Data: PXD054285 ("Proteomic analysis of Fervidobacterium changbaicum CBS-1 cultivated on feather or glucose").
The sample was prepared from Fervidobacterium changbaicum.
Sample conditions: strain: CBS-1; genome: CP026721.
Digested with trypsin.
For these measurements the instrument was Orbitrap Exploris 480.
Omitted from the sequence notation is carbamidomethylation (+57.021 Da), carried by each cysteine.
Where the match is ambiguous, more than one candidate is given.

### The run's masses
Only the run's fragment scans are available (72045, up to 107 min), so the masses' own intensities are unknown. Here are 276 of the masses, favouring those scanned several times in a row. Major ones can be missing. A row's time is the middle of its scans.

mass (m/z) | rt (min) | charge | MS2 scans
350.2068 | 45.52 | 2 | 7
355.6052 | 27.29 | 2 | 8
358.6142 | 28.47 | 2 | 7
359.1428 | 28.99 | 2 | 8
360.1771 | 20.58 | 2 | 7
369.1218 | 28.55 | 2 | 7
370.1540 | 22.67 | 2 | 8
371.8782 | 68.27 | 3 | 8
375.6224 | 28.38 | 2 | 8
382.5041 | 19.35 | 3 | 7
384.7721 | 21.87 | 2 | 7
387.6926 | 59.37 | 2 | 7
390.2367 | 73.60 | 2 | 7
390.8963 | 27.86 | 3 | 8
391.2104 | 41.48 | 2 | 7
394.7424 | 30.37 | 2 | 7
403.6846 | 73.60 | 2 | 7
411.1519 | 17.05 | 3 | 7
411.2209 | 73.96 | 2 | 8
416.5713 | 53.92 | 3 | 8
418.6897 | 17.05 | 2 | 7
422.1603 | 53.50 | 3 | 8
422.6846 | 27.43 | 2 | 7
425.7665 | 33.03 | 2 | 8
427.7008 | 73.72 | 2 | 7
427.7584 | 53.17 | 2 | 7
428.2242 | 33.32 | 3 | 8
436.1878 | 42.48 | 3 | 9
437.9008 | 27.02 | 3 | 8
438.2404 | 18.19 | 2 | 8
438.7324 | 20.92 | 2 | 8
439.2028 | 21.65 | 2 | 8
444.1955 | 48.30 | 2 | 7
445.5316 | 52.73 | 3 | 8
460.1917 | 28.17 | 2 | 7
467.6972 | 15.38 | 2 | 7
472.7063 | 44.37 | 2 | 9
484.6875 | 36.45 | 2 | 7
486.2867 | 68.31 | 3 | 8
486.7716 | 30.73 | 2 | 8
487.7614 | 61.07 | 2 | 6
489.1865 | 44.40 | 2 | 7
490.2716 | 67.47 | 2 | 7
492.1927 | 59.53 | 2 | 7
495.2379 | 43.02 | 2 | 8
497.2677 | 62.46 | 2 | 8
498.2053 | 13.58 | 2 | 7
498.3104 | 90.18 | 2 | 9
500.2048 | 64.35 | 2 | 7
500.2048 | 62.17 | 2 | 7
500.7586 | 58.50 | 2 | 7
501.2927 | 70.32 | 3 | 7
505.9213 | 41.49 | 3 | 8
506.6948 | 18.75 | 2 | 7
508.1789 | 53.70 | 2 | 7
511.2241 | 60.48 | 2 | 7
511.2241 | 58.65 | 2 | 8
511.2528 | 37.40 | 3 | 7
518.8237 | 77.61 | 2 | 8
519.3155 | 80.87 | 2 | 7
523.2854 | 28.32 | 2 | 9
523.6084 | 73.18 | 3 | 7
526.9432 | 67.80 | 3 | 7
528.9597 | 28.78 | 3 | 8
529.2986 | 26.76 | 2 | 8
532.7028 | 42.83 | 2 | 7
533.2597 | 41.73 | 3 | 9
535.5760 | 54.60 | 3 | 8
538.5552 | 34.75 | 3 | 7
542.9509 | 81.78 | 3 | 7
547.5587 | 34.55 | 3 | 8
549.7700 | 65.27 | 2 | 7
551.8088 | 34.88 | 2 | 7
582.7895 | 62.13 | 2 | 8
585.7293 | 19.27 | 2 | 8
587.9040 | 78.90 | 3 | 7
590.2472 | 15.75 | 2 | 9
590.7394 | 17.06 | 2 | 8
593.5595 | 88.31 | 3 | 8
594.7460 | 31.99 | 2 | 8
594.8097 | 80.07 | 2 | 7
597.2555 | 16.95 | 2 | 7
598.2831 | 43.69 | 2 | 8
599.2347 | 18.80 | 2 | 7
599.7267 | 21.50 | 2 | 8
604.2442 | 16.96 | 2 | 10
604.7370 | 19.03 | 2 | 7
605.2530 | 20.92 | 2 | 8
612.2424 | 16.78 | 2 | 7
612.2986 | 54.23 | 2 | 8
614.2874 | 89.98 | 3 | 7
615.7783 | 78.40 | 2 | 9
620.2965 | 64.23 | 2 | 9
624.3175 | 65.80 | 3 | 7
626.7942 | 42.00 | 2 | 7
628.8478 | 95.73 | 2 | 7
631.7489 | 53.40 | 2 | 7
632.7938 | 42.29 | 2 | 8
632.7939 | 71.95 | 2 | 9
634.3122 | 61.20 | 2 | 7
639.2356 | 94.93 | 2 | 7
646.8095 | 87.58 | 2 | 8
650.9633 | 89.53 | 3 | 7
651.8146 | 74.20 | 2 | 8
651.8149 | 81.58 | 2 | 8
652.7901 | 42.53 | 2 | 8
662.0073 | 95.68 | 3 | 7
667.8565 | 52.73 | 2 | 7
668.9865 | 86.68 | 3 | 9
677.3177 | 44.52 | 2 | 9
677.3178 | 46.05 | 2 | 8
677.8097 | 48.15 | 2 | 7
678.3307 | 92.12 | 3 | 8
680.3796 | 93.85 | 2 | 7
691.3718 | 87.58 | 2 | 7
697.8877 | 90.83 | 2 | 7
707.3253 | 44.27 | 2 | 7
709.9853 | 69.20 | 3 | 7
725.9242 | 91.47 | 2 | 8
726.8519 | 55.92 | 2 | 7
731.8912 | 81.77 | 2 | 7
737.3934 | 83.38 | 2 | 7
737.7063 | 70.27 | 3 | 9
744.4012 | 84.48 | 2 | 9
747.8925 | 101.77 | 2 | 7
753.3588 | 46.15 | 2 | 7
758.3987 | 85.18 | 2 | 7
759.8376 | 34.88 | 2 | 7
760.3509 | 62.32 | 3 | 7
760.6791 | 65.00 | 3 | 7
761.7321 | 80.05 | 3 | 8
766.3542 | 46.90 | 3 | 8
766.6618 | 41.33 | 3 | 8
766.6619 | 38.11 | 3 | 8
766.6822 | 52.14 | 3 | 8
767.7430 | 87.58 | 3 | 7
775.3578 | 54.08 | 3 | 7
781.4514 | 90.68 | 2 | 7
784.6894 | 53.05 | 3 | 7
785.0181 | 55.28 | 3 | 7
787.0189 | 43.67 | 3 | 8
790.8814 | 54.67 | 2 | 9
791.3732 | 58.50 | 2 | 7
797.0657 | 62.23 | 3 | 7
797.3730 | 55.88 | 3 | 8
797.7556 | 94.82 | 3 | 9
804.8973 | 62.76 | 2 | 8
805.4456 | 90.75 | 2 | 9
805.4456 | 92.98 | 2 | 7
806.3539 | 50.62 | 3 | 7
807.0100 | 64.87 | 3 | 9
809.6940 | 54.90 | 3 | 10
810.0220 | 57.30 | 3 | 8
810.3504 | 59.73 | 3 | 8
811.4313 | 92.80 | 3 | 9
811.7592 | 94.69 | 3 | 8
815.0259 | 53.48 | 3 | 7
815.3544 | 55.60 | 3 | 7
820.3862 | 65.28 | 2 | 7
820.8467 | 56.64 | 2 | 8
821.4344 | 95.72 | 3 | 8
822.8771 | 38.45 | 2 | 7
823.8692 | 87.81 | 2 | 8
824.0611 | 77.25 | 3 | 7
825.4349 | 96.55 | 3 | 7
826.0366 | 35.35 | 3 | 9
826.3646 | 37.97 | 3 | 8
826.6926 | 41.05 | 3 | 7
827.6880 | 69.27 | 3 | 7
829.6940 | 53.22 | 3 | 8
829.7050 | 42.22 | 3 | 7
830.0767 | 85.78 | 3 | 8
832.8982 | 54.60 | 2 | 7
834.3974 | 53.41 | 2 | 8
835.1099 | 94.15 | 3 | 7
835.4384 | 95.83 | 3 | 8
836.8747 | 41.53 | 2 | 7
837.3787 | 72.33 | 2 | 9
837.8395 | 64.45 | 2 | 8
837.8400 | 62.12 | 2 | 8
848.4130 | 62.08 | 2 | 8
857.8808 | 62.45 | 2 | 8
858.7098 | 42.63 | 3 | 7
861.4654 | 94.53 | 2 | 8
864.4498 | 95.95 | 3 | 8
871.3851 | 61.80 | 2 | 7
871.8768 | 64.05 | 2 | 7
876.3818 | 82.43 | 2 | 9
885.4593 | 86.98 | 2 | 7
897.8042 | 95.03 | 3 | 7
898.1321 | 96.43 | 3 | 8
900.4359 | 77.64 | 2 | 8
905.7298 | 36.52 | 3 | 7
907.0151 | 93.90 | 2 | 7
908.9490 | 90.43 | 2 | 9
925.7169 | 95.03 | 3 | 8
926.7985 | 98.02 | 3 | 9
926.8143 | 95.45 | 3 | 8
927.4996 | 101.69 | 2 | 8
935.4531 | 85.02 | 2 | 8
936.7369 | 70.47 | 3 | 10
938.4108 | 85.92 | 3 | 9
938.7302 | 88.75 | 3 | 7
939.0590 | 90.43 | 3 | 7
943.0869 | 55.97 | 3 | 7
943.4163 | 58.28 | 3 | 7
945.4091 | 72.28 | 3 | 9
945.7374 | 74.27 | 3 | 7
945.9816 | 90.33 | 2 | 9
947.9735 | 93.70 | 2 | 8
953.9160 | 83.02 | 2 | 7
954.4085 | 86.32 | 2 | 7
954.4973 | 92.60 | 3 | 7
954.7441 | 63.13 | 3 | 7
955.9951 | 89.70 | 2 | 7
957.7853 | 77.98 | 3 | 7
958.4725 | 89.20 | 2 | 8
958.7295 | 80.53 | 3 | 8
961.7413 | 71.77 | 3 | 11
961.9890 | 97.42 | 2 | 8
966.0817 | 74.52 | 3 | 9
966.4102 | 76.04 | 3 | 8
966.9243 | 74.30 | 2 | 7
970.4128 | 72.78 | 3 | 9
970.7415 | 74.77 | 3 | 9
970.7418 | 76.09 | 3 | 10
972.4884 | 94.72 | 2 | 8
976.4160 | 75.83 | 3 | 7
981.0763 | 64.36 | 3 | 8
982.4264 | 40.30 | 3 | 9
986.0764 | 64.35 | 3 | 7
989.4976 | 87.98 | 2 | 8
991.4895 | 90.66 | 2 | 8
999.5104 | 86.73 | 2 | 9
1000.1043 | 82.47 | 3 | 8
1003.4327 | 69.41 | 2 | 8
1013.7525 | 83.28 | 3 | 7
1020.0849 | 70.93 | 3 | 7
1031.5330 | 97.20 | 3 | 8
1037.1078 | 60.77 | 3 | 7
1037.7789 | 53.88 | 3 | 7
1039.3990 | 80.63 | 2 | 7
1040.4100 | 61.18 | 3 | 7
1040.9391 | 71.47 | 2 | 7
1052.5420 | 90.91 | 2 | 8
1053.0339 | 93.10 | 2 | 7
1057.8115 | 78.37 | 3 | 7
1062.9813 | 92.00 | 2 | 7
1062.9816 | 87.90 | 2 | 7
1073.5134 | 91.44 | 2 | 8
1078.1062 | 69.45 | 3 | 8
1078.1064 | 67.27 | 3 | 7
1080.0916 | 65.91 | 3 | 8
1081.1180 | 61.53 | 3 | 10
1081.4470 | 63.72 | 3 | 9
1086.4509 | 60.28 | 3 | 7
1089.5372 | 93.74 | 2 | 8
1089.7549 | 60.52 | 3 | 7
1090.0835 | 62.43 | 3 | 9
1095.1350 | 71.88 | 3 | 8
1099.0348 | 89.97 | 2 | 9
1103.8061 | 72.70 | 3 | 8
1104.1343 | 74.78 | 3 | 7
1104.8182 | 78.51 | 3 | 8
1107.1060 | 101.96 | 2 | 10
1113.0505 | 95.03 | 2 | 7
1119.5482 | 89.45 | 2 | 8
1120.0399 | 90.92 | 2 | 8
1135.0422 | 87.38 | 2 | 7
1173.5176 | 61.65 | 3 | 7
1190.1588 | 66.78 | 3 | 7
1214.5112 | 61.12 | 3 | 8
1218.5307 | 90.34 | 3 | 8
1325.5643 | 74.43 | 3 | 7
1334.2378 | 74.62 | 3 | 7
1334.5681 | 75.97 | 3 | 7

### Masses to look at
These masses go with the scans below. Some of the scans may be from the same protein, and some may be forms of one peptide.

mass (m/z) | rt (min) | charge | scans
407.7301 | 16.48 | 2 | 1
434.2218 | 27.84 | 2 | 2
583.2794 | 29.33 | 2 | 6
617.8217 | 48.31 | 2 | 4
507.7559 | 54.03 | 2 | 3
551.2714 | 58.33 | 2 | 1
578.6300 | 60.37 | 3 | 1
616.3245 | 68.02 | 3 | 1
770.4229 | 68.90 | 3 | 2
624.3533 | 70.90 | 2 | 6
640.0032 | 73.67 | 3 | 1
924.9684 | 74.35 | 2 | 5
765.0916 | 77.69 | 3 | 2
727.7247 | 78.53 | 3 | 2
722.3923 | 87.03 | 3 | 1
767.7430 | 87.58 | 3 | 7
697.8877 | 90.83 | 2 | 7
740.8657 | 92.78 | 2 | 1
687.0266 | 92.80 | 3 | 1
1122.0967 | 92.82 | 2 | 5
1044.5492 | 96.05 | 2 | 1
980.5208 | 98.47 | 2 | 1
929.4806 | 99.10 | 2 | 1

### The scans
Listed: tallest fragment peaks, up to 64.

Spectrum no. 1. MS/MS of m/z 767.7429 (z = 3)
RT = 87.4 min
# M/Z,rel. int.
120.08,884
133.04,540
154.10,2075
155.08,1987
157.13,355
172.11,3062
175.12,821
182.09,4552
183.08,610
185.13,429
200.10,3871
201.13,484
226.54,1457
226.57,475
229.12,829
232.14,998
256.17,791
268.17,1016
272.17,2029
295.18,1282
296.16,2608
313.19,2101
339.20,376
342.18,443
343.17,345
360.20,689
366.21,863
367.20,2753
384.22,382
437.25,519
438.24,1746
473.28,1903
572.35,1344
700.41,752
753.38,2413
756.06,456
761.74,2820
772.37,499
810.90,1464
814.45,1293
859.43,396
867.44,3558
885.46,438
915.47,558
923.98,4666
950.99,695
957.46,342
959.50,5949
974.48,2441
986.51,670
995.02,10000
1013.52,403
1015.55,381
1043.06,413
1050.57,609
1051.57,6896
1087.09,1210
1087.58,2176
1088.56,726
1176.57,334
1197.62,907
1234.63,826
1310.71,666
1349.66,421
Assignments: 175.12: y1 +R | 232.14: y2 +G | 473.28: y4 +LQ | 572.35: y5 +V | 700.41: y6 +Q | 814.45: y7 +N | 974.48: y8 +C | 1234.63: y10 +FI | 1349.66: y11 +D | 753.38: y12(2+) +R | 810.90: y13(2+) +D | 867.44: y14(2+) +I | 923.98: y15(2+) +L | 959.50: y16(2+) +A | 995.02: y17(2+) +A | 1051.57: y18(2+) +I | 1087.09: y19(2+) +A | 200.10: b2 +QA | 313.19: b3 +I | 384.22: b4 +A | 343.17: y3-17 | 957.46: y8-17 | 915.47: y15-17(2+) | 950.99: y16-17(2+) | 986.51: y17-17(2+) | 182.09: b2-18 | 183.08: b2-17 | 295.18: b3-18 | 296.16: b3-17 | 366.21: b4-18 | 367.20: b4-17 | 437.25: b5-18 | 438.24: b5-17 | 1197.62: b11-17 | 1310.71: b12-17 | 172.11: a2 | 761.74: prec-18(3+) | 157.13: internal AI-28 | 185.13: internal AI | 201.13: internal ID-28 | 229.12: internal ID | 256.17: internal AIA | 342.18: internal NQV | 120.08: Imm-F | 133.04: Imm-C(cam)
Plausible peptides: {"QAIAALIDRDFICNQVLQGR": "99%"}
Protein: ABC transporter substrate-binding protein (CBS1_04840, A0ABX5QRL8)

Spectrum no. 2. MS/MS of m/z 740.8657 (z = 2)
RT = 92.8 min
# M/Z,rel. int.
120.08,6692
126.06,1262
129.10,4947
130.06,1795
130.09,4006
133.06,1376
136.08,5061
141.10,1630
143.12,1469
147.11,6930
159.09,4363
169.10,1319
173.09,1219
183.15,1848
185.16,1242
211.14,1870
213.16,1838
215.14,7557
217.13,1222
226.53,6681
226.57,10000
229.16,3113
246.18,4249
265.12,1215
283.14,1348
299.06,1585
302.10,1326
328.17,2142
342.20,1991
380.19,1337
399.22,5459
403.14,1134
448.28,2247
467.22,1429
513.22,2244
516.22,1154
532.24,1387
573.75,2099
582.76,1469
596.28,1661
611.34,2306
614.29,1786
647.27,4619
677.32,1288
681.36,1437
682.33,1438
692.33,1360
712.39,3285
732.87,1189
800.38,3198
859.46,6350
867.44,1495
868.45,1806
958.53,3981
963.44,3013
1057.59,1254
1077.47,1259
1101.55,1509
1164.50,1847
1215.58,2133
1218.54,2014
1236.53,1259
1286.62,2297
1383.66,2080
Assignments: 147.11: y1 +K | 246.18: y2 +V | 681.36: y6 | 867.44: y7 +W | 1101.55: y9 +SF | 1215.58: y10 +N | 1286.62: y11 +A | 1383.66: y12 +P | 692.33: y12(2+) | 380.19: b4 | 467.22: b5 +S | 614.29: b6 +F | 800.38: b7 +W | 963.44: b8 +Y | 1077.47: b9 +N | 1164.50: b10 +S | 129.10: y1-18 | 130.09: y1-17 | 229.16: y2-17 | 596.28: b6-18 | 1218.54: b11-17 | 283.14: internal PAN | 120.08: Imm-F | 136.08: Imm-Y | 159.09: Imm-W
Plausible peptides: {"PPANSFWYNSAVK": "99%"}
Protein: ABC transporter substrate-binding protein (CBS1_04840, A0ABX5QRL8)

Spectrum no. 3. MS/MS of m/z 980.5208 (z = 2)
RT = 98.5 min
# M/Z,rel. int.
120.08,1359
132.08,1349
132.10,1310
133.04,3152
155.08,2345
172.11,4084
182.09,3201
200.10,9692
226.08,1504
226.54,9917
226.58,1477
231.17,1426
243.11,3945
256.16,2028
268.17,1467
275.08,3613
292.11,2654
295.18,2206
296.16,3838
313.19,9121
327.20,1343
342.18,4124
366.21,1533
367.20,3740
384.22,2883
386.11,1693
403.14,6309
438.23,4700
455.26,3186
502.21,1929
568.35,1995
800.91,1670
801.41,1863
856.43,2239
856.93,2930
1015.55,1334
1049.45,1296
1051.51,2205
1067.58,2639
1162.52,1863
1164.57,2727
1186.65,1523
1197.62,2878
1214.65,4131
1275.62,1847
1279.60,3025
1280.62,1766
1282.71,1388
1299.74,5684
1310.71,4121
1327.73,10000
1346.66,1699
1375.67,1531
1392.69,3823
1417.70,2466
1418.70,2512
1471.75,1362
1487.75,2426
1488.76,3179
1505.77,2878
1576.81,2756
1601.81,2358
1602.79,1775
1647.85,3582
Against scan 1, this peptide measures about 341.18 Da lighter. Shared peaks include that scan's b2, b3 and b4. Shifted by that mass: scan 1's y4 to 132.10 (y1 here), y5 to 231.17 (y2 here).
Assignments: 132.10: y1 +L | 231.17: y2 +V | 1164.57: y9 | 1279.60: y10 +D | 1392.69: y11 +I | 1505.77: y12 +L | 1576.81: y13 +A | 1647.85: y14 +A | 200.10: b2 +QA | 313.19: b3 +I | 384.22: b4 +A | 455.26: b5 +A | 568.35: b6 +L | 1067.58: b10 | 1214.65: b11 +F | 1327.73: b12 +I | 1487.75: b13 +C | 1601.81: b14 +N | 801.41: b14(2+) | 1375.67: y11-17 | 1488.76: y12-17 | 182.09: b2-18 | 295.18: b3-18 | 296.16: b3-17 | 366.21: b4-18 | 367.20: b4-17 | 438.23: b5-17 | 1197.62: b11-17 | 1310.71: b12-17 | 856.43: b15-18(2+) | 856.93: b15-17(2+) | 172.11: a2 | 1186.65: a11 | 1299.74: a12 | 243.11: internal NQ | 256.16: internal AIA | 275.08: internal CN | 327.20: internal AIAA | 342.18: internal NQV | 403.14: internal CNQ | 502.21: internal CNQV | 120.08: Imm-F | 133.04: Imm-C(cam)
Plausible peptides: {"QAIAALIDRDFICNQVL": "99%"}
Protein: ABC transporter substrate-binding protein (CBS1_04840, A0ABX5QRL8)

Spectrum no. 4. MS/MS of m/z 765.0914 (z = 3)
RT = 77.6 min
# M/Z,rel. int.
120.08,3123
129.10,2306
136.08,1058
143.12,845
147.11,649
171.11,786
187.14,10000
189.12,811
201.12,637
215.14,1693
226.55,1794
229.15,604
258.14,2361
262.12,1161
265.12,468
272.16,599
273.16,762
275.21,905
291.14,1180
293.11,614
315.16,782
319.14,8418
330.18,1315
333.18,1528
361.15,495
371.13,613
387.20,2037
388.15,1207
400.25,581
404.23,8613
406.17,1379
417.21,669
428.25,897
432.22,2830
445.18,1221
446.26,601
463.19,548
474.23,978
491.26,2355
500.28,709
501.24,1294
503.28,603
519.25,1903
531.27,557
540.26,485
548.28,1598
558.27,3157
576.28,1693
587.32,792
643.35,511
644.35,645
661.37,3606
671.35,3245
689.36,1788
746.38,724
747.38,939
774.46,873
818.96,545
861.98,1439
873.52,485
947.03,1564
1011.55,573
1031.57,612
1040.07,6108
Assignments: 147.11: y1 +K | 275.21: y2 +K | 861.98: y15(2+) | 947.03: y17(2+) +GL | 1011.55: y18(2+) +E | 1040.07: y19(2+) +G | 215.14: b2 +TI | 272.16: b3 +G | 129.10: y1-18 | 187.14: a2 | 258.14: internal GLS | 136.08: Imm-Y
Plausible peptides: {"TIGEGLSMGERYQLAVSLLKK": "90%"}
Protein: ABC transporter substrate-binding protein (CBS1_04840, A0ABX5QRL8)

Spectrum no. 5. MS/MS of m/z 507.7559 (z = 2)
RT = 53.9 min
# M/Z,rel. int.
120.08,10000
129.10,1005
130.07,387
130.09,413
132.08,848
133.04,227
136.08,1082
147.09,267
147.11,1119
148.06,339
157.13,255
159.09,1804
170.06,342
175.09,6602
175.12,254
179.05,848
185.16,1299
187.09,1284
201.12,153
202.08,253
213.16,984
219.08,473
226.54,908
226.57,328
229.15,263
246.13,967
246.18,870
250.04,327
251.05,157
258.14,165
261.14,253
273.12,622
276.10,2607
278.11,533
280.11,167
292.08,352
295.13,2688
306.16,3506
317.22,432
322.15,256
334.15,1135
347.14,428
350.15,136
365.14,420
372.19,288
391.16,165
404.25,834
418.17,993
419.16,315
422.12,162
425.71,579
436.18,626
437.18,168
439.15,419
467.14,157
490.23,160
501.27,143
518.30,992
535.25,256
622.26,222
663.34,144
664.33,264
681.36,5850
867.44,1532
Compared with scan 2, this peptide measures about 466.22 Da lighter. Shared peaks include that scan's y1, y2, y6 and y7. Moved by the same mass: that scan's b7 to 334.15 (b2 here).
Assignments: 147.11: y1 +K | 246.18: y2 +V | 317.22: y3 +A | 404.25: y4 +S | 518.30: y5 +N | 681.36: y6 +Y | 867.44: y7 +W | 334.15: b2 +FW | 129.10: y1-18 | 130.09: y1-17 | 229.15: y2-17 | 501.27: y5-17 | 663.34: y6-18 | 664.33: y6-17 | 425.71: y7-17(2+) | 306.16: a2 | 202.08: internal NS | 258.14: internal SAV | 273.12: internal NSA | 278.11: internal YN | 322.15: internal WY-28 | 350.15: internal WY | 365.14: internal YNS | 372.19: internal NSAV | 436.18: internal YNSA | 120.08: Imm-F | 136.08: Imm-Y | 159.09: Imm-W
Plausible peptides: {"FWYNSAVK": "99%"}
Protein: ABC transporter substrate-binding protein (CBS1_04840, A0ABX5QRL8)

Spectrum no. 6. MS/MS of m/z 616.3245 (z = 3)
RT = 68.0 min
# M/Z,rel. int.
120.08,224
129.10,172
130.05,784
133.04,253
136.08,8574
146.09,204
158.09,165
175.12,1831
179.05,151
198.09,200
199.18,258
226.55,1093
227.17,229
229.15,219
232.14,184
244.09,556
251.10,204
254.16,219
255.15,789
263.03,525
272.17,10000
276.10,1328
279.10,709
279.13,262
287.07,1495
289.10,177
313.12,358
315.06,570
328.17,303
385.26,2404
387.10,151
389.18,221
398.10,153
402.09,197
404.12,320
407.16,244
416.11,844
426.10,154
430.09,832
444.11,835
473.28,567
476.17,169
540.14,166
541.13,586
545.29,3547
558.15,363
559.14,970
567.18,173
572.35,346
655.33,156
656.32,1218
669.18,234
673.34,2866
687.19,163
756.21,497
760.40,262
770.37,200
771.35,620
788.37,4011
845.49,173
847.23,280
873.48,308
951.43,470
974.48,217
Compared with scan 1, this peptide measures about 454.26 Da lighter. The peaks in common include that scan's y1, y2, y4, y5 and y8.
Assignments: 175.12: y1 +R | 232.14: y2 +G | 473.28: y4 +LQ | 572.35: y5 +V | 974.48: y8 +CNQ | 227.17: b2 +LI | 760.40: b6 | 873.48: b7 +I | 158.09: y1-17 | 199.18: a2 | 845.49: a7 | 120.08: Imm-F | 133.04: Imm-C(cam)
Plausible peptides: {"LIDRDFICNQVLQGR": "85%", "another sequence or form": "15%"}
Protein: ABC transporter substrate-binding protein (CBS1_04840, A0ABX5QRL8)

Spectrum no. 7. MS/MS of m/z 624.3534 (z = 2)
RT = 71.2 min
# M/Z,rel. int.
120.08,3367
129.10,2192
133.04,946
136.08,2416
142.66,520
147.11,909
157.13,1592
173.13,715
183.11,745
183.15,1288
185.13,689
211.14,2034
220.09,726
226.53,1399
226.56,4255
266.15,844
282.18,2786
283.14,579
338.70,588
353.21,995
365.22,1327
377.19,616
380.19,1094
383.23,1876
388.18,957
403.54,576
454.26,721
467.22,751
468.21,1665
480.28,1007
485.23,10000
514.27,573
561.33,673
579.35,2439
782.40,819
Assignments: 220.09: y2 +NS | 388.18: y4 +PA | 485.23: y5 +P | 782.40: y8 +TPV | 185.13: b2 +AI | 282.18: b3 +P | 467.22: y5-18 | 468.21: y5-17 | 157.13: a2 | 266.15: internal PPA | 283.14: internal PAN | 365.22: internal VPPA | 380.19: internal PPAN | 383.23: internal PLAT | 480.28: internal PLATP | 579.35: internal PLATPV
Plausible peptides: {"AIPLATPVPPANS": "99%"}
Protein: ABC transporter substrate-binding protein (CBS1_04840, A0ABX5QRL8)

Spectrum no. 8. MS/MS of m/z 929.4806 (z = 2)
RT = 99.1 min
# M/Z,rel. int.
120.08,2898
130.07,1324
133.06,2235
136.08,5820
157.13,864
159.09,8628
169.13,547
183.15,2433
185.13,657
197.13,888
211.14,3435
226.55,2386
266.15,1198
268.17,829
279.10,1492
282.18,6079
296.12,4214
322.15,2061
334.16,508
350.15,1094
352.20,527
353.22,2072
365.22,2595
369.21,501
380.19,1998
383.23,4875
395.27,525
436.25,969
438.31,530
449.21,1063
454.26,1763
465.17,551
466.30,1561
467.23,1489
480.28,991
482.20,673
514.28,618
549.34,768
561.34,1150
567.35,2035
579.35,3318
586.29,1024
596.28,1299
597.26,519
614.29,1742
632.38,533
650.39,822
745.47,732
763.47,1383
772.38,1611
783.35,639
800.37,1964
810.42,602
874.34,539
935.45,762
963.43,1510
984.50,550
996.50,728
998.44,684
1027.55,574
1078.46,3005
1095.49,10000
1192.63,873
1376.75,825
Against scan 7, the neutral mass is about 610.25 Da heavier. Recurring here: that scan's b2 and b3. Moved by the same mass: that scan's y4 to 998.44 (y8 here), y5 to 1095.49 (y9 here).
Assignments: 133.06: y1 +N | 296.12: y2 +Y | 482.20: y3 +W | 998.44: y8 | 1095.49: y9 +P | 185.13: b2 +AI | 282.18: b3 +P | 395.27: b4 +L | 466.30: b5 +A | 567.35: b6 +T | 763.47: b8 +PV | 1376.75: b14 | 279.10: y2-17 | 465.17: y3-17 | 1078.46: y9-17 | 549.34: b6-18 | 745.47: b8-18 | 157.13: a2 | 438.31: a5 | 169.13: internal PV-28 | 183.15: internal IP-28 | 197.13: internal PV | 211.14: internal IP | 266.15: internal PPA | 322.15: internal WY-28 | 334.16: internal FW | 350.15: internal WY | 365.22: internal VPPA | 369.21: internal ATPV | 380.19: internal PPAN | 383.23: internal PLAT | 467.23: internal PPANS | 480.28: internal PLATP | 579.35: internal PLATPV | 614.29: internal PPANSF | 120.08: Imm-F | 136.08: Imm-Y | 159.09: Imm-W
Plausible peptides: {"AIPLATPVPPANSFWYN": "99%"}
Protein: ABC transporter substrate-binding protein (CBS1_04840, A0ABX5QRL8)

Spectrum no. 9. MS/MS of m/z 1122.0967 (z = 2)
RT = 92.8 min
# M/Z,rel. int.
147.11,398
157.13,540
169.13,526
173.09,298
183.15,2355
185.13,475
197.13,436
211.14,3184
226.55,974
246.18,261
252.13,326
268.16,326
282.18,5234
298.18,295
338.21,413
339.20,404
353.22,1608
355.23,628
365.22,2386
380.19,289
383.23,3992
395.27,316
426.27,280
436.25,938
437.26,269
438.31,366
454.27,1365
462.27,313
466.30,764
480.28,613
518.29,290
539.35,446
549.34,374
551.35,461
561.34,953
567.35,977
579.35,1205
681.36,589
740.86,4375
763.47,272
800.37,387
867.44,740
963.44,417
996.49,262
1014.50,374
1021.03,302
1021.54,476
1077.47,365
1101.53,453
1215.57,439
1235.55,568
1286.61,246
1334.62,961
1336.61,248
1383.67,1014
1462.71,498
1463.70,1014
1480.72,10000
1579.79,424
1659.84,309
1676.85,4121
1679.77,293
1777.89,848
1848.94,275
Relative to scan 8, this peptide measures about 385.23 Da heavier. Shared peaks include that scan's b2, b3, b4, b5, b6 and b8. Shifted by that mass: that scan's y1 to 518.29 (y5 here), y2 to 681.36 (y6 here), y3 to 867.44 (y7 here), y8 to 1383.67 (y12 here), y9 to 1480.72 (y13 here).
Assignments: 147.11: y1 +K | 246.18: y2 +V | 518.29: y5 +NSA | 681.36: y6 +Y | 867.44: y7 +W | 1014.50: y8 +F | 1101.53: y9 +S | 1215.57: y10 +N | 1286.61: y11 +A | 1383.67: y12 +P | 1480.72: y13 +P | 740.86: y13(2+) | 1579.79: y14 +V | 1676.85: y15 +P | 1777.89: y16 +T | 1848.94: y17 +A | 185.13: b2 +AI | 282.18: b3 +P | 395.27: b4 +L | 466.30: b5 +A | 567.35: b6 +T | 763.47: b8 +PV | 996.49: y8-18 | 1462.71: y13-18 | 1463.70: y13-17 | 1021.03: y19-18(2+) | 549.34: b6-18 | 157.13: a2 | 539.35: a6 | 169.13: internal PV-28 | 173.09: internal AT | 183.15: internal IP-28 | 197.13: internal PV | 211.14: internal IP | 298.18: internal TPV | 365.22: internal VPPA | 380.19: internal PPAN | 383.23: internal PLAT | 462.27: internal PVPPA | 480.28: internal PLATP | 579.35: internal PLATPV | 1021.54: y19-18(2+) 13C
Plausible peptides: {"AIPLATPVPPANSFWYNSAVK": "99%"}
Protein: ABC transporter substrate-binding protein (CBS1_04840, A0ABX5QRL8)

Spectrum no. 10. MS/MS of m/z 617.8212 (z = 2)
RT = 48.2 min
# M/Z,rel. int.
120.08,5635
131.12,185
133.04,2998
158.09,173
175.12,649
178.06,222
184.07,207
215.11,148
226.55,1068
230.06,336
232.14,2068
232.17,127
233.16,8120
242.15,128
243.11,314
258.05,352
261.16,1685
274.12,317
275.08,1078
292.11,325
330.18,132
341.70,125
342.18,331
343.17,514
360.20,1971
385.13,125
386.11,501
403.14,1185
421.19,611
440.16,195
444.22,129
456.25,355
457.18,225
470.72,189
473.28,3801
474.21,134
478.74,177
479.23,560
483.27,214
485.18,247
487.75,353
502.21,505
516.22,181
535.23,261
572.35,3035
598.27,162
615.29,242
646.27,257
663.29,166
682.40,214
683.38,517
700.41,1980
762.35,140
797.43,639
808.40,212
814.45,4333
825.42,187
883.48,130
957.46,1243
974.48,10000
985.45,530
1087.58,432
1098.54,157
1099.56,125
Against scan 6, this peptide measures about 612.32 Da lighter. Recurring here: scan 6's y1, y2, y4, y5 and y8. Shifted by that mass: scan 6's b7 to 261.16 (b2 here).
Assignments: 175.12: y1 +R | 232.14: y2 +G | 360.20: y3 +Q | 473.28: y4 +L | 572.35: y5 +V | 700.41: y6 +Q | 814.45: y7 +N | 974.48: y8 +C | 487.75: y8(2+) | 261.16: b2 +FI | 421.19: b3 +C | 535.23: b4 +N | 663.29: b5 +Q | 762.35: b6 +V | 158.09: y1-17 | 215.11: y2-17 | 343.17: y3-17 | 456.25: y4-17 | 683.38: y6-17 | 797.43: y7-17 | 957.46: y8-17 | 479.23: y8-17(2+) | 646.27: b5-17 | 233.16: a2 | 242.15: internal LQ | 243.11: internal NQ | 274.12: internal IC | 275.08: internal CN | 403.14: internal CNQ | 502.21: internal CNQV | 516.22: internal ICNQ | 120.08: Imm-F | 133.04: Imm-C(cam)
Plausible peptides: {"FICNQVLQGR": "99%"}
Protein: ABC transporter substrate-binding protein (CBS1_04840, A0ABX5QRL8)

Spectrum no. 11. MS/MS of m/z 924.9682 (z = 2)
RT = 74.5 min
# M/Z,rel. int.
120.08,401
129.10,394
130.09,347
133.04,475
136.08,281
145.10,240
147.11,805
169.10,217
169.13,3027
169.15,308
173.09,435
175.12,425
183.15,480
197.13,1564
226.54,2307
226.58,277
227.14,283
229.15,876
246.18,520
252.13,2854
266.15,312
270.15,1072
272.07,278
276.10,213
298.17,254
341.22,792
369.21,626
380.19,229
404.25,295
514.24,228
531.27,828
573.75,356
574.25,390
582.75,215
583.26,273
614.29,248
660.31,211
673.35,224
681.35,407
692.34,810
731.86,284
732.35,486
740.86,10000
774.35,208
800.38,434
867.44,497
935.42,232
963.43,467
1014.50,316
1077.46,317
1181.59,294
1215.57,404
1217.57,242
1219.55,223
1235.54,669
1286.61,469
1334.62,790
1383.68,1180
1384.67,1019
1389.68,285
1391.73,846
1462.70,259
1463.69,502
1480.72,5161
Relative to scan 2, the neutral mass is about 368.21 Da heavier. The peaks in common include that scan's y1, y2, y6, y7, y10, y11, y12 and y12(2+).
Assignments: 147.11: y1 +K | 246.18: y2 +V | 404.25: y4 +SA | 681.35: y6 +YN | 867.44: y7 +W | 1014.50: y8 +F | 1215.57: y10 +NS | 1286.61: y11 +A | 1383.68: y12 +P | 692.34: y12(2+) | 1480.72: y13 +P | 740.86: y13(2+) | 173.09: b2 +AT | 270.15: b3 +P | 369.21: b4 +V | 129.10: y1-18 | 130.09: y1-17 | 229.15: y2-17 | 1462.70: y13-18 | 1463.69: y13-17 | 731.86: y13-18(2+) | 732.35: y13-17(2+) | 252.13: b3-18 | 145.10: a2 | 341.22: a4 | 169.10: internal PA | 169.13: internal PV-28 | 197.13: internal PV | 266.15: internal PPA | 298.17: internal TPV | 614.29: internal PPANSF | 120.08: Imm-F | 136.08: Imm-Y
Plausible peptides: {"ATPVPPANSFWYNSAVK": "99%"}
Protein: ABC transporter substrate-binding protein (CBS1_04840, A0ABX5QRL8)

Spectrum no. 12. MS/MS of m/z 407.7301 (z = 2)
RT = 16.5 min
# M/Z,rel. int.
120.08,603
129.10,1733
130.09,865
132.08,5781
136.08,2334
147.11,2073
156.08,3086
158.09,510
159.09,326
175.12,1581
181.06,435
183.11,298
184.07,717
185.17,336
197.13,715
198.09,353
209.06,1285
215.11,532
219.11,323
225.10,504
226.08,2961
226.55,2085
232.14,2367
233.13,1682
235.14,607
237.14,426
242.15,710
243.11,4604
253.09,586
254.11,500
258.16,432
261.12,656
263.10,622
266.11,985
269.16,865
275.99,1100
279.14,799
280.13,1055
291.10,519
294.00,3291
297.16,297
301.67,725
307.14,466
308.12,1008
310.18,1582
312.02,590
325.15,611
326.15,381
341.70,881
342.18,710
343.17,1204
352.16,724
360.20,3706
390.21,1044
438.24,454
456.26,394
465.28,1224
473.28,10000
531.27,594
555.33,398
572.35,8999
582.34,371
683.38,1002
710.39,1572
Relative to scan 10, the neutral mass is about 420.18 Da lighter. Shared peaks include scan 10's y1, y2, y3, y4 and y5. Moved by the same mass: that scan's b5 to 243.11 (b2 here), b6 to 342.18 (b3 here).
Assignments: 175.12: y1 +R | 232.14: y2 +G | 360.20: y3 +Q | 473.28: y4 +L | 237.14: y4(2+) | 572.35: y5 +V | 243.11: b2 +NQ | 342.18: b3 +V | 158.09: y1-17 | 343.17: y3-17 | 456.26: y4-17 | 555.33: y5-17 | 683.38: y6-17 | 225.10: b2-18 | 226.08: b2-17 | 215.11: a2 | 242.15: internal LQ
Plausible peptides: {"NQVLQGR": "99%"}
Protein: ABC transporter substrate-binding protein (CBS1_04840, A0ABX5QRL8)

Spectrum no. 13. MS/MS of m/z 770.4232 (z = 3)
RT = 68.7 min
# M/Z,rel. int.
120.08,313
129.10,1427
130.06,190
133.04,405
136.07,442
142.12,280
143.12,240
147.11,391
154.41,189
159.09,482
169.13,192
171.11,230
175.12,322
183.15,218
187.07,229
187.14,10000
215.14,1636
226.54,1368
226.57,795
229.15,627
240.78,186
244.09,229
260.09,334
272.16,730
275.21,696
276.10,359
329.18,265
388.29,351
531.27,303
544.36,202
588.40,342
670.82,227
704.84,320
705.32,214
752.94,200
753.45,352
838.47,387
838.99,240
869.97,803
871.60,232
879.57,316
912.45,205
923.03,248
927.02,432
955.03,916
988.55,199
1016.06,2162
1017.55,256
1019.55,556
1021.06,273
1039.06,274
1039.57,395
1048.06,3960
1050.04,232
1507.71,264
Relative to scan 4, the neutral mass is about 16.00 Da heavier. Recurring here: that scan's b2, b3, y1 and y2. Moved by the same mass, divided by the ion's charge: scan 4's y15(2+) to 869.97, y17(2+) to 955.03, y18(2+) to 1019.55, y19(2+) to 1048.06.
Assignments: 147.11: y1 +K | 275.21: y2 +K | 388.29: y3 +L | 588.40: y5 +SL | 871.60: y8 +LAV | 752.94: y13(2+) | 869.97: y15(2+) +SM[Oxidation] | 955.03: y17(2+) +GL | 1019.55: y18(2+) +E | 1048.06: y19(2+) +G | 215.14: b2 +TI | 272.16: b3 +G | 129.10: y1-18 | 923.03: y17-64(2+) | 1016.06: y19-64(2+) | 1039.06: y19-18(2+) | 187.14: a2 | 143.12: internal IG-28 | 171.11: internal IG | 187.07: internal GE | 244.09: internal GEG | 136.07: Imm-Y | 753.45: y13(2+) 13C | 1039.57: y19-18(2+) 13C
Plausible peptides: {"TIGEGLSM[Oxidation]GERYQLAVSLLKK": "99%"}
Protein: ABC transporter substrate-binding protein (CBS1_04840, A0ABX5QRL8)

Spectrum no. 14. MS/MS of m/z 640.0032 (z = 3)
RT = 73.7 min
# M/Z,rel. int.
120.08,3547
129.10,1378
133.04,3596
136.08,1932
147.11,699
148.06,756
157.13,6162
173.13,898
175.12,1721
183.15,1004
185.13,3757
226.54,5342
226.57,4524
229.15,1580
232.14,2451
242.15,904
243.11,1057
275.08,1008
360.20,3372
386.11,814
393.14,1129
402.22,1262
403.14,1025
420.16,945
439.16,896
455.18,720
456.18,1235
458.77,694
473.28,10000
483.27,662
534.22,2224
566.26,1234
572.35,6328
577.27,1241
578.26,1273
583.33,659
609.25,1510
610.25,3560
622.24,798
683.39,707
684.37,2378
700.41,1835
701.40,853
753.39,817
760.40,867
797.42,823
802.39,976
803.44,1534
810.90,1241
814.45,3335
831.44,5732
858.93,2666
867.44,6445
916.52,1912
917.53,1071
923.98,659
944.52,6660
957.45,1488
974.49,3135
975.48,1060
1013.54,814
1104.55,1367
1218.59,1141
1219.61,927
Compared with scan 6, the neutral mass is about 71.04 Da heavier. The peaks in common include that scan's y1, y2, y4, y5 and y8. Shifted by that mass: that scan's b6 to 831.44 (b7 here), b7 to 944.52 (b8 here).
Assignments: 175.12: y1 +R | 232.14: y2 +G | 360.20: y3 +Q | 473.28: y4 +L | 572.35: y5 +V | 700.41: y6 +Q | 814.45: y7 +N | 974.49: y8 +C | 753.39: y12(2+) | 810.90: y13(2+) +D | 867.44: y14(2+) +I | 923.98: y15(2+) +L | 185.13: b2 +AL | 684.37: b6 | 831.44: b7 +F | 944.52: b8 +I | 1104.55: b9 +C | 1218.59: b10 +N | 683.39: y6-17 | 797.42: y7-17 | 957.45: y8-17 | 802.39: y13-17(2+) | 858.93: y14-17(2+) | 157.13: a2 | 803.44: a7 | 242.15: internal LQ | 243.11: internal NQ | 275.08: internal CN | 403.14: internal CNQ | 120.08: Imm-F | 133.04: Imm-C(cam)
Plausible peptides: {"ALIDRDFICNQVLQGR": "99%"}
Protein: ABC transporter substrate-binding protein (CBS1_04840, A0ABX5QRL8)

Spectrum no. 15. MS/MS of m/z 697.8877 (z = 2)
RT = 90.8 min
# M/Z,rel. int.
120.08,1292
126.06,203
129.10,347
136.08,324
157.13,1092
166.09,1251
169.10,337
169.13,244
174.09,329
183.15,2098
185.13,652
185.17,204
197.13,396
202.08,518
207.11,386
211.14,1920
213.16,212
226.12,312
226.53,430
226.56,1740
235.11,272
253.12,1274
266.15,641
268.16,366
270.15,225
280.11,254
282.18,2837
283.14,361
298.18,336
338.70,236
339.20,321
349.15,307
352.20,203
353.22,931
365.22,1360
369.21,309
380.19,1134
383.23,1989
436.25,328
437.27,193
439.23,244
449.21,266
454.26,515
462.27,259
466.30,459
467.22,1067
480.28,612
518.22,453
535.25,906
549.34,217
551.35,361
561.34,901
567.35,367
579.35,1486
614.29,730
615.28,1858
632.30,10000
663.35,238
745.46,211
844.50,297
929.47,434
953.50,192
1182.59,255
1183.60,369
Compared with scan 7, the neutral mass is about 147.07 Da heavier. Shared peaks include that scan's b2 and b3. Shifted by that mass: scan 7's y4 to 535.25 (y5 here), y5 to 632.30 (y6 here), y8 to 929.47 (y9 here).
Assignments: 166.09: y1 +F | 253.12: y2 +S | 535.25: y5 +PAN | 632.30: y6 +P | 929.47: y9 +TPV | 185.13: b2 +AI | 282.18: b3 +P | 466.30: b5 +LA | 567.35: b6 +T | 235.11: y2-18 | 349.15: y3-18 | 518.22: y5-17 | 614.29: y6-18 | 615.28: y6-17 | 549.34: b6-18 | 745.46: b8-18 | 157.13: a2 | 169.10: internal PA | 169.13: internal PV-28 | 174.09: internal NS-28 | 183.15: internal IP-28 | 197.13: internal PV | 202.08: internal NS | 211.14: internal IP | 266.15: internal PPA | 270.15: internal ATP | 283.14: internal PAN | 298.18: internal TPV | 365.22: internal VPPA | 369.21: internal ATPV | 380.19: internal PPAN | 383.23: internal PLAT | 462.27: internal PVPPA | 467.22: internal PPANS | 579.35: internal PLATPV | 120.08: Imm-F
Plausible peptides: {"AIPLATPVPPANSF": "99%"}
Protein: ABC transporter substrate-binding protein (CBS1_04840, A0ABX5QRL8)

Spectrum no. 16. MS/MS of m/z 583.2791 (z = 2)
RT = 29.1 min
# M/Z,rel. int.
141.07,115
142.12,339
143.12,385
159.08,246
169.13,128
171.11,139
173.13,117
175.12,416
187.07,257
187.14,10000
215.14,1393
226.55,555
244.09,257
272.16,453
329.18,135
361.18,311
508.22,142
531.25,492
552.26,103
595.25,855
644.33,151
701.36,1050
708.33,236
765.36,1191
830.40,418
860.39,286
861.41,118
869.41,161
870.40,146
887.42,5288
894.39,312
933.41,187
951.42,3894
Assignments: 175.12: y1 +R | 361.18: y3 +GE | 508.22: y4 +M[Oxidation] | 595.25: y5 +S | 708.33: y6 +L | 765.36: y7 +G | 894.39: y8 +E | 951.42: y9 +G | 215.14: b2 +TI | 272.16: b3 +G | 531.25: y5-64 | 644.33: y6-64 | 701.36: y7-64 | 830.40: y8-64 | 887.42: y9-64 | 933.41: y9-18 | 187.14: a2 | 143.12: internal IG-28 | 159.08: internal GE-28 | 171.11: internal IG | 187.07: internal GE | 244.09: internal GEG
Plausible peptides: {"TIGEGLSM[Oxidation]GER": "99%"}
Protein: ABC transporter substrate-binding protein (CBS1_04840, A0ABX5QRL8)

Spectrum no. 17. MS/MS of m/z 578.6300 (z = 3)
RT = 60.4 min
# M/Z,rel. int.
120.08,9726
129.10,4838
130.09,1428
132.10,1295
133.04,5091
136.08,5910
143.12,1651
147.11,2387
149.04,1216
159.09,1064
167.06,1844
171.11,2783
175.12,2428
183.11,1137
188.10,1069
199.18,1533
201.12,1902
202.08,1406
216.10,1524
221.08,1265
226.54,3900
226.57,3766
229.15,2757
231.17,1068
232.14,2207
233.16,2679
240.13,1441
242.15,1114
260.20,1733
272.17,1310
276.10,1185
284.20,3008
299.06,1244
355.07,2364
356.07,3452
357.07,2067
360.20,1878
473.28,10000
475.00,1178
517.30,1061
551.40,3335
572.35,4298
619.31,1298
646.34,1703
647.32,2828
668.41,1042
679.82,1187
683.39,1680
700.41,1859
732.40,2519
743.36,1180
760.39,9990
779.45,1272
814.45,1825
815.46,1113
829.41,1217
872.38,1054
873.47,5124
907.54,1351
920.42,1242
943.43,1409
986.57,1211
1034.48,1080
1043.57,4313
Relative to scan 6, the neutral mass is about 113.08 Da lighter. Recurring here: that scan's y1, y2, y4 and y5. Shifted by that mass: scan 6's b6 to 647.32 (b5 here), b7 to 760.39 (b6 here).
Assignments: 175.12: y1 +R | 232.14: y2 +G | 360.20: y3 +Q | 473.28: y4 +L | 572.35: y5 +V | 700.41: y6 +Q | 814.45: y7 +N | 647.32: b5 | 760.39: b6 +I | 920.42: b7 +C | 1034.48: b8 +N | 683.39: y6-17 | 743.36: b12-17(2+) | 201.12: a2 | 619.31: a5 | 732.40: a6 | 120.08: Imm-F | 133.04: Imm-C(cam)
Plausible peptides: {"IDRDFICNQVLQGR": "99%"}
Protein: ABC transporter substrate-binding protein (CBS1_04840, A0ABX5QRL8)

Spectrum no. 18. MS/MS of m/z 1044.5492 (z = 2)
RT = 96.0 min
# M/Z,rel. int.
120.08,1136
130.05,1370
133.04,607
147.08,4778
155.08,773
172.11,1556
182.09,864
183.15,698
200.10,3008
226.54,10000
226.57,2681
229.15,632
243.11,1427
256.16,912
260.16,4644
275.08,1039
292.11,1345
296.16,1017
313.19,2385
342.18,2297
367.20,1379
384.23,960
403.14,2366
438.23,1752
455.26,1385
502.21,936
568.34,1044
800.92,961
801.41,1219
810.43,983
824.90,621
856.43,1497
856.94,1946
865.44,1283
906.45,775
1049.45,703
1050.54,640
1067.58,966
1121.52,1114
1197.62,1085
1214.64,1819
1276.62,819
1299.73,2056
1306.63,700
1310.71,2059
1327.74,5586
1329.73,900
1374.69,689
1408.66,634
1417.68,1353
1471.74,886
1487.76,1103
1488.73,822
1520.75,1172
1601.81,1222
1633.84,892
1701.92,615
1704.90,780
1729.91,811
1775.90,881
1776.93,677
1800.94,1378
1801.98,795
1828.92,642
Against scan 3, this peptide measures about 128.06 Da heavier. Shared peaks include scan 3's b5, b6, b10, b11, b12, b13, b14 and b14(2+). Moved by the same mass: scan 3's y1 to 260.16 (y2 here), y11 to 1520.75 (y12 here), y12 to 1633.84 (y13 here), y14 to 1775.90 (y15 here).
Assignments: 147.08: y1 +Q | 260.16: y2 +L | 1520.75: y12 | 1633.84: y13 +L | 1775.90: y15 +AA | 200.10: b2 +QA | 313.19: b3 +I | 384.23: b4 +A | 455.26: b5 +A | 568.34: b6 +L | 1067.58: b10 | 1214.64: b11 +F | 1327.74: b12 +I | 1487.76: b13 +C | 1601.81: b14 +N | 801.41: b14(2+) | 865.44: b15(2+) +Q | 1828.92: b16 +V | 130.05: y1-17 | 182.09: b2-18 | 296.16: b3-17 | 367.20: b4-17 | 438.23: b5-17 | 1197.62: b11-17 | 1310.71: b12-17 | 856.43: b15-18(2+) | 906.45: b16-17(2+) | 172.11: a2 | 1800.94: a16 | 243.11: internal NQ | 256.16: internal AIA | 275.08: internal CN | 342.18: internal NQV | 403.14: internal CNQ | 502.21: internal CNQV | 120.08: Imm-F | 133.04: Imm-C(cam) | 856.94: b15-18(2+) 13C
Plausible peptides: {"QAIAALIDRDFICNQVLQ": "99%"}
Protein: ABC transporter substrate-binding protein (CBS1_04840, A0ABX5QRL8)

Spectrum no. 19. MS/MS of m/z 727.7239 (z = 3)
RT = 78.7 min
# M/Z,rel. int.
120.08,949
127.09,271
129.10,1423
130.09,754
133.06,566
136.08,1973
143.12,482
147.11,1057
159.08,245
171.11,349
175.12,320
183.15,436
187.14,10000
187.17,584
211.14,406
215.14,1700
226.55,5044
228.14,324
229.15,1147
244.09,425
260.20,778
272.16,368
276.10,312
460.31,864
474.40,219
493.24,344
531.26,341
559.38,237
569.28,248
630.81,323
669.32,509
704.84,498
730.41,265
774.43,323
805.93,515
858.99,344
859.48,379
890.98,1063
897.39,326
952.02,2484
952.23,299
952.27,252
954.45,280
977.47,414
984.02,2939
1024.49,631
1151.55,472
Compared with scan 13, this peptide measures about 128.10 Da lighter. The peaks in common include scan 13's b2, b3 and y1. Shifted by that mass, divided by the ion's charge: that scan's y3 to 260.20 (y2 here), y5 to 460.31 (y4 here), y15(2+) to 805.93 (y14(2+) here), y17(2+) to 890.98 (y16(2+) here), y19(2+) to 984.02 (y18(2+) here).
Assignments: 147.11: y1 +K | 260.20: y2 +L | 187.14: y3(2+) +L | 460.31: y4 +S | 559.38: y5 +V | 805.93: y14(2+) | 890.98: y16(2+) +GL | 984.02: y18(2+) +GE | 215.14: b2 +TI | 272.16: b3 +G | 129.10: y1-18 | 130.09: y1-17 | 858.99: y16-64(2+) | 952.02: y18-64(2+) | 143.12: internal IG-28 | 171.11: internal IG | 244.09: internal GEG | 136.08: Imm-Y
Plausible peptides: {"TIGEGLSM[Oxidation]GERYQLAVSLLK": "90%"}
Protein: ABC transporter substrate-binding protein (CBS1_04840, A0ABX5QRL8)

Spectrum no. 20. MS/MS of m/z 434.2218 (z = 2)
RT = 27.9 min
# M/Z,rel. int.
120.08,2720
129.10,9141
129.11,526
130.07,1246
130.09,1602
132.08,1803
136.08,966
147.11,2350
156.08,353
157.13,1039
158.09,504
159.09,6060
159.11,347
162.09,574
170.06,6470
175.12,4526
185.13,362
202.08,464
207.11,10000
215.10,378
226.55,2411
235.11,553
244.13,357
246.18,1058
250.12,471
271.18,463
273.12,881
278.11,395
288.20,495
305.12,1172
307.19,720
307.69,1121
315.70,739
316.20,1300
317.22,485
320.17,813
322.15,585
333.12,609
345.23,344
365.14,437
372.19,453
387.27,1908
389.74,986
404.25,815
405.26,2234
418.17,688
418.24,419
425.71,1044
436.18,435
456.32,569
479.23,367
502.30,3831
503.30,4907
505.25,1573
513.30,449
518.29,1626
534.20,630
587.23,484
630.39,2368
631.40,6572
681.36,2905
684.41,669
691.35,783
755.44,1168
Compared with scan 5, this peptide measures about 147.07 Da lighter. The peaks in common include that scan's y1, y2, y3, y4, y5 and y6.
Assignments: 147.11: y1 +K | 246.18: y2 +V | 317.22: y3 +A | 404.25: y4 +S | 518.29: y5 +N | 681.36: y6 +Y | 129.10: y1-18 | 130.09: y1-17 | 534.20: b4-17 | 322.15: a2 | 425.71: prec-17(2+) | 136.08: Imm-Y | 159.09: Imm-W
Plausible peptides: {"WYNSAVK": "95%"}
Protein: ABC transporter substrate-binding protein (CBS1_04840, A0ABX5QRL8)

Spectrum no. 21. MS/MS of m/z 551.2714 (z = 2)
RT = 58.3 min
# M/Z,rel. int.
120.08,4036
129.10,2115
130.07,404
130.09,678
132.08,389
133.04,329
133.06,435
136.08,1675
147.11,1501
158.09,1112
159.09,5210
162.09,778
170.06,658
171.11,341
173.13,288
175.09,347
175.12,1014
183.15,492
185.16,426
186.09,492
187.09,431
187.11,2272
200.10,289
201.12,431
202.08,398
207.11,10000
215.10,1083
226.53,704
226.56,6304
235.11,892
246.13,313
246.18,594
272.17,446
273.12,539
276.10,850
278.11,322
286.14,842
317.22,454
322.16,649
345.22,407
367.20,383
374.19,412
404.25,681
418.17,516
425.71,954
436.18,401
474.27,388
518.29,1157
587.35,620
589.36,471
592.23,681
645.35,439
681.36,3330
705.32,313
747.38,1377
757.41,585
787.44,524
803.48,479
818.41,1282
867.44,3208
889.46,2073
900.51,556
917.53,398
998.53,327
Relative to scan 5, this peptide measures about 87.03 Da heavier. Shared peaks include scan 5's y1, y2, y3, y4, y5, y6 and y7.
Assignments: 147.11: y1 +K | 246.18: y2 +V | 317.22: y3 +A | 404.25: y4 +S | 518.29: y5 +N | 681.36: y6 +Y | 867.44: y7 +W | 235.11: b2 +SF | 129.10: y1-18 | 130.09: y1-17 | 425.71: y7-17(2+) | 207.11: a2 | 171.11: internal AV | 202.08: internal NS | 273.12: internal NSA | 278.11: internal YN | 436.18: internal YNSA | 120.08: Imm-F | 136.08: Imm-Y | 159.09: Imm-W
Plausible peptides: {"SFWYNSAVK": "99%"}
Protein: ABC transporter substrate-binding protein (CBS1_04840, A0ABX5QRL8)

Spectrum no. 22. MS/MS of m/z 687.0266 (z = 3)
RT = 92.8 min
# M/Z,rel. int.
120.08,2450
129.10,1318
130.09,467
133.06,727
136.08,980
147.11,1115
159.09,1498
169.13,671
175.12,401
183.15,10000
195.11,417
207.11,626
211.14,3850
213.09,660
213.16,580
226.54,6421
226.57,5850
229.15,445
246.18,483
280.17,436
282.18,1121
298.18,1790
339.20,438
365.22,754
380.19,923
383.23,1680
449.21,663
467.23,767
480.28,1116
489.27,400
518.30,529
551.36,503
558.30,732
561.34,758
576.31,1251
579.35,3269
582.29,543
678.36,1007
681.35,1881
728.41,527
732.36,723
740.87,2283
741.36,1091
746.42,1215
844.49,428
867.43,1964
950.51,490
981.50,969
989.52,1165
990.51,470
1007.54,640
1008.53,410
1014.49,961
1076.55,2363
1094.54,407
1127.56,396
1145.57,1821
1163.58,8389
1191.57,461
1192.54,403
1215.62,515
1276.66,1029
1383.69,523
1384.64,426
Compared with scan 9, this peptide measures about 184.12 Da lighter. Recurring here: scan 9's y1, y2, y5, y6, y7, y8, y12 and y13(2+). Shifted by that mass: that scan's b4 to 211.14 (b2 here), b5 to 282.18 (b3 here), b6 to 383.23 (b4 here), b8 to 579.35 (b6 here).
Assignments: 147.11: y1 +K | 246.18: y2 +V | 518.30: y5 +NSA | 681.35: y6 +Y | 867.43: y7 +W | 1014.49: y8 +F | 1383.69: y12 | 740.87: y13(2+) +P | 981.50: y18(2+) | 211.14: b2 +PL | 282.18: b3 +A | 383.23: b4 +T | 480.28: b5 +P | 579.35: b6 +V | 844.49: b9 +PPA | 129.10: y1-18 | 130.09: y1-17 | 229.15: y2-17 | 732.36: y13-17(2+) | 365.22: b4-18 | 561.34: b6-18 | 183.15: a2 | 280.17: internal TPV-18 | 298.18: internal TPV | 380.19: internal PPAN | 467.23: internal PPANS | 576.31: internal PVPPAN | 120.08: Imm-F | 136.08: Imm-Y | 159.09: Imm-W
Plausible peptides: {"PLATPVPPANSFWYNSAVK": "99%"}
Protein: ABC transporter substrate-binding protein (CBS1_04840, A0ABX5QRL8)

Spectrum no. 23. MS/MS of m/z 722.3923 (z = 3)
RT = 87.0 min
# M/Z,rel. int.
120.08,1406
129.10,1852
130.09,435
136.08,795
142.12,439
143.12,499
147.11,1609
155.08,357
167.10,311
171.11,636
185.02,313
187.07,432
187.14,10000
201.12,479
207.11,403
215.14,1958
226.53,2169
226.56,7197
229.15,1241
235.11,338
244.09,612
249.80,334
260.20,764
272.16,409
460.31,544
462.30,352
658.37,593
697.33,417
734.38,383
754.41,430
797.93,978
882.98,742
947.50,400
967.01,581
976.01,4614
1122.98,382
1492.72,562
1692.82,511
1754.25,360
Compared with scan 19, the neutral mass is about 15.99 Da lighter. Recurring here: scan 19's b2, b3, y1, y2, y3(2+) and y4. Shifted by that mass, divided by the ion's charge: that scan's y14(2+) to 797.93, y16(2+) to 882.98, y18(2+) to 976.01.
Assignments: 147.11: y1 +K | 260.20: y2 +L | 187.14: y3(2+) +L | 460.31: y4 +S | 754.41: y13(2+) | 797.93: y14(2+) +S | 882.98: y16(2+) +GL | 947.50: y17(2+) +E | 976.01: y18(2+) +G | 215.14: b2 +TI | 272.16: b3 +G | 129.10: y1-18 | 130.09: y1-17 | 967.01: y18-18(2+) | 143.12: internal IG-28 | 171.11: internal IG | 187.07: internal GE | 201.12: internal LS | 244.09: internal GEG | 136.08: Imm-Y
Plausible peptides: {"TIGEGLSMGERYQLAVSLLK": "90%"}
Protein: ABC transporter substrate-binding protein (CBS1_04840, A0ABX5QRL8)

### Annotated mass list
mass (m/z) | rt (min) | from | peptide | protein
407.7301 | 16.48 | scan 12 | NQVLQGR | ABC transporter substrate-binding protein (A0ABX5QRL8)
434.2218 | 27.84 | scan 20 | WYNSAVK | ABC transporter substrate-binding protein (A0ABX5QRL8)
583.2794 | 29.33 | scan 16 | TIGEGLSM[Oxidation]GER | ABC transporter substrate-binding protein (A0ABX5QRL8)
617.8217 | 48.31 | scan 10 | FICNQVLQGR | ABC transporter substrate-binding protein (A0ABX5QRL8)
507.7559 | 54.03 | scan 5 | FWYNSAVK | ABC transporter substrate-binding protein (A0ABX5QRL8)
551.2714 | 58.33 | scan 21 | SFWYNSAVK | ABC transporter substrate-binding protein (A0ABX5QRL8)
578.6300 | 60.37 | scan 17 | IDRDFICNQVLQGR | ABC transporter substrate-binding protein (A0ABX5QRL8)
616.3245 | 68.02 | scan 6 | LIDRDFICNQVLQGR | ABC transporter substrate-binding protein (A0ABX5QRL8)
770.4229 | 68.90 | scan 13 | TIGEGLSM[Oxidation]GERYQLAVSLLKK | ABC transporter substrate-binding protein (A0ABX5QRL8)
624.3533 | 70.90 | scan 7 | AIPLATPVPPANS | ABC transporter substrate-binding protein (A0ABX5QRL8)
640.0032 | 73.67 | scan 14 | ALIDRDFICNQVLQGR | ABC transporter substrate-binding protein (A0ABX5QRL8)
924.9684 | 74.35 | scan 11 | ATPVPPANSFWYNSAVK | ABC transporter substrate-binding protein (A0ABX5QRL8)
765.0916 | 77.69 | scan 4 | TIGEGLSMGERYQLAVSLLKK | ABC transporter substrate-binding protein (A0ABX5QRL8)
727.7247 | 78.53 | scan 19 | TIGEGLSM[Oxidation]GERYQLAVSLLK | ABC transporter substrate-binding protein (A0ABX5QRL8)
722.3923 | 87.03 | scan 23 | TIGEGLSMGERYQLAVSLLK | ABC transporter substrate-binding protein (A0ABX5QRL8)
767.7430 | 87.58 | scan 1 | QAIAALIDRDFICNQVLQGR | ABC transporter substrate-binding protein (A0ABX5QRL8)
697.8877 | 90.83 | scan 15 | AIPLATPVPPANSF | ABC transporter substrate-binding protein (A0ABX5QRL8)
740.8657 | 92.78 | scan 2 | PPANSFWYNSAVK | ABC transporter substrate-binding protein (A0ABX5QRL8)
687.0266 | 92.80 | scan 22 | PLATPVPPANSFWYNSAVK | ABC transporter substrate-binding protein (A0ABX5QRL8)
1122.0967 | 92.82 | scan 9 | AIPLATPVPPANSFWYNSAVK | ABC transporter substrate-binding protein (A0ABX5QRL8)
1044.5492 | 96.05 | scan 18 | QAIAALIDRDFICNQVLQ | ABC transporter substrate-binding protein (A0ABX5QRL8)
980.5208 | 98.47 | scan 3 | QAIAALIDRDFICNQVL | ABC transporter substrate-binding protein (A0ABX5QRL8)
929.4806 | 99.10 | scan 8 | AIPLATPVPPANSFWYN | ABC transporter substrate-binding protein (A0ABX5QRL8)

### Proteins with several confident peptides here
- Scans 1, 2, 3, 4, 5, 6, 7, 8, 9, 10, 11, 12, 13, 14, 15, 16, 17, 18, 19, 20, 21, 22 and 23: 21 peptides of ABC transporter substrate-binding protein (CBS1_04840, A0ABX5QRL8). These scans cover residues 340-401 of its 604 residues.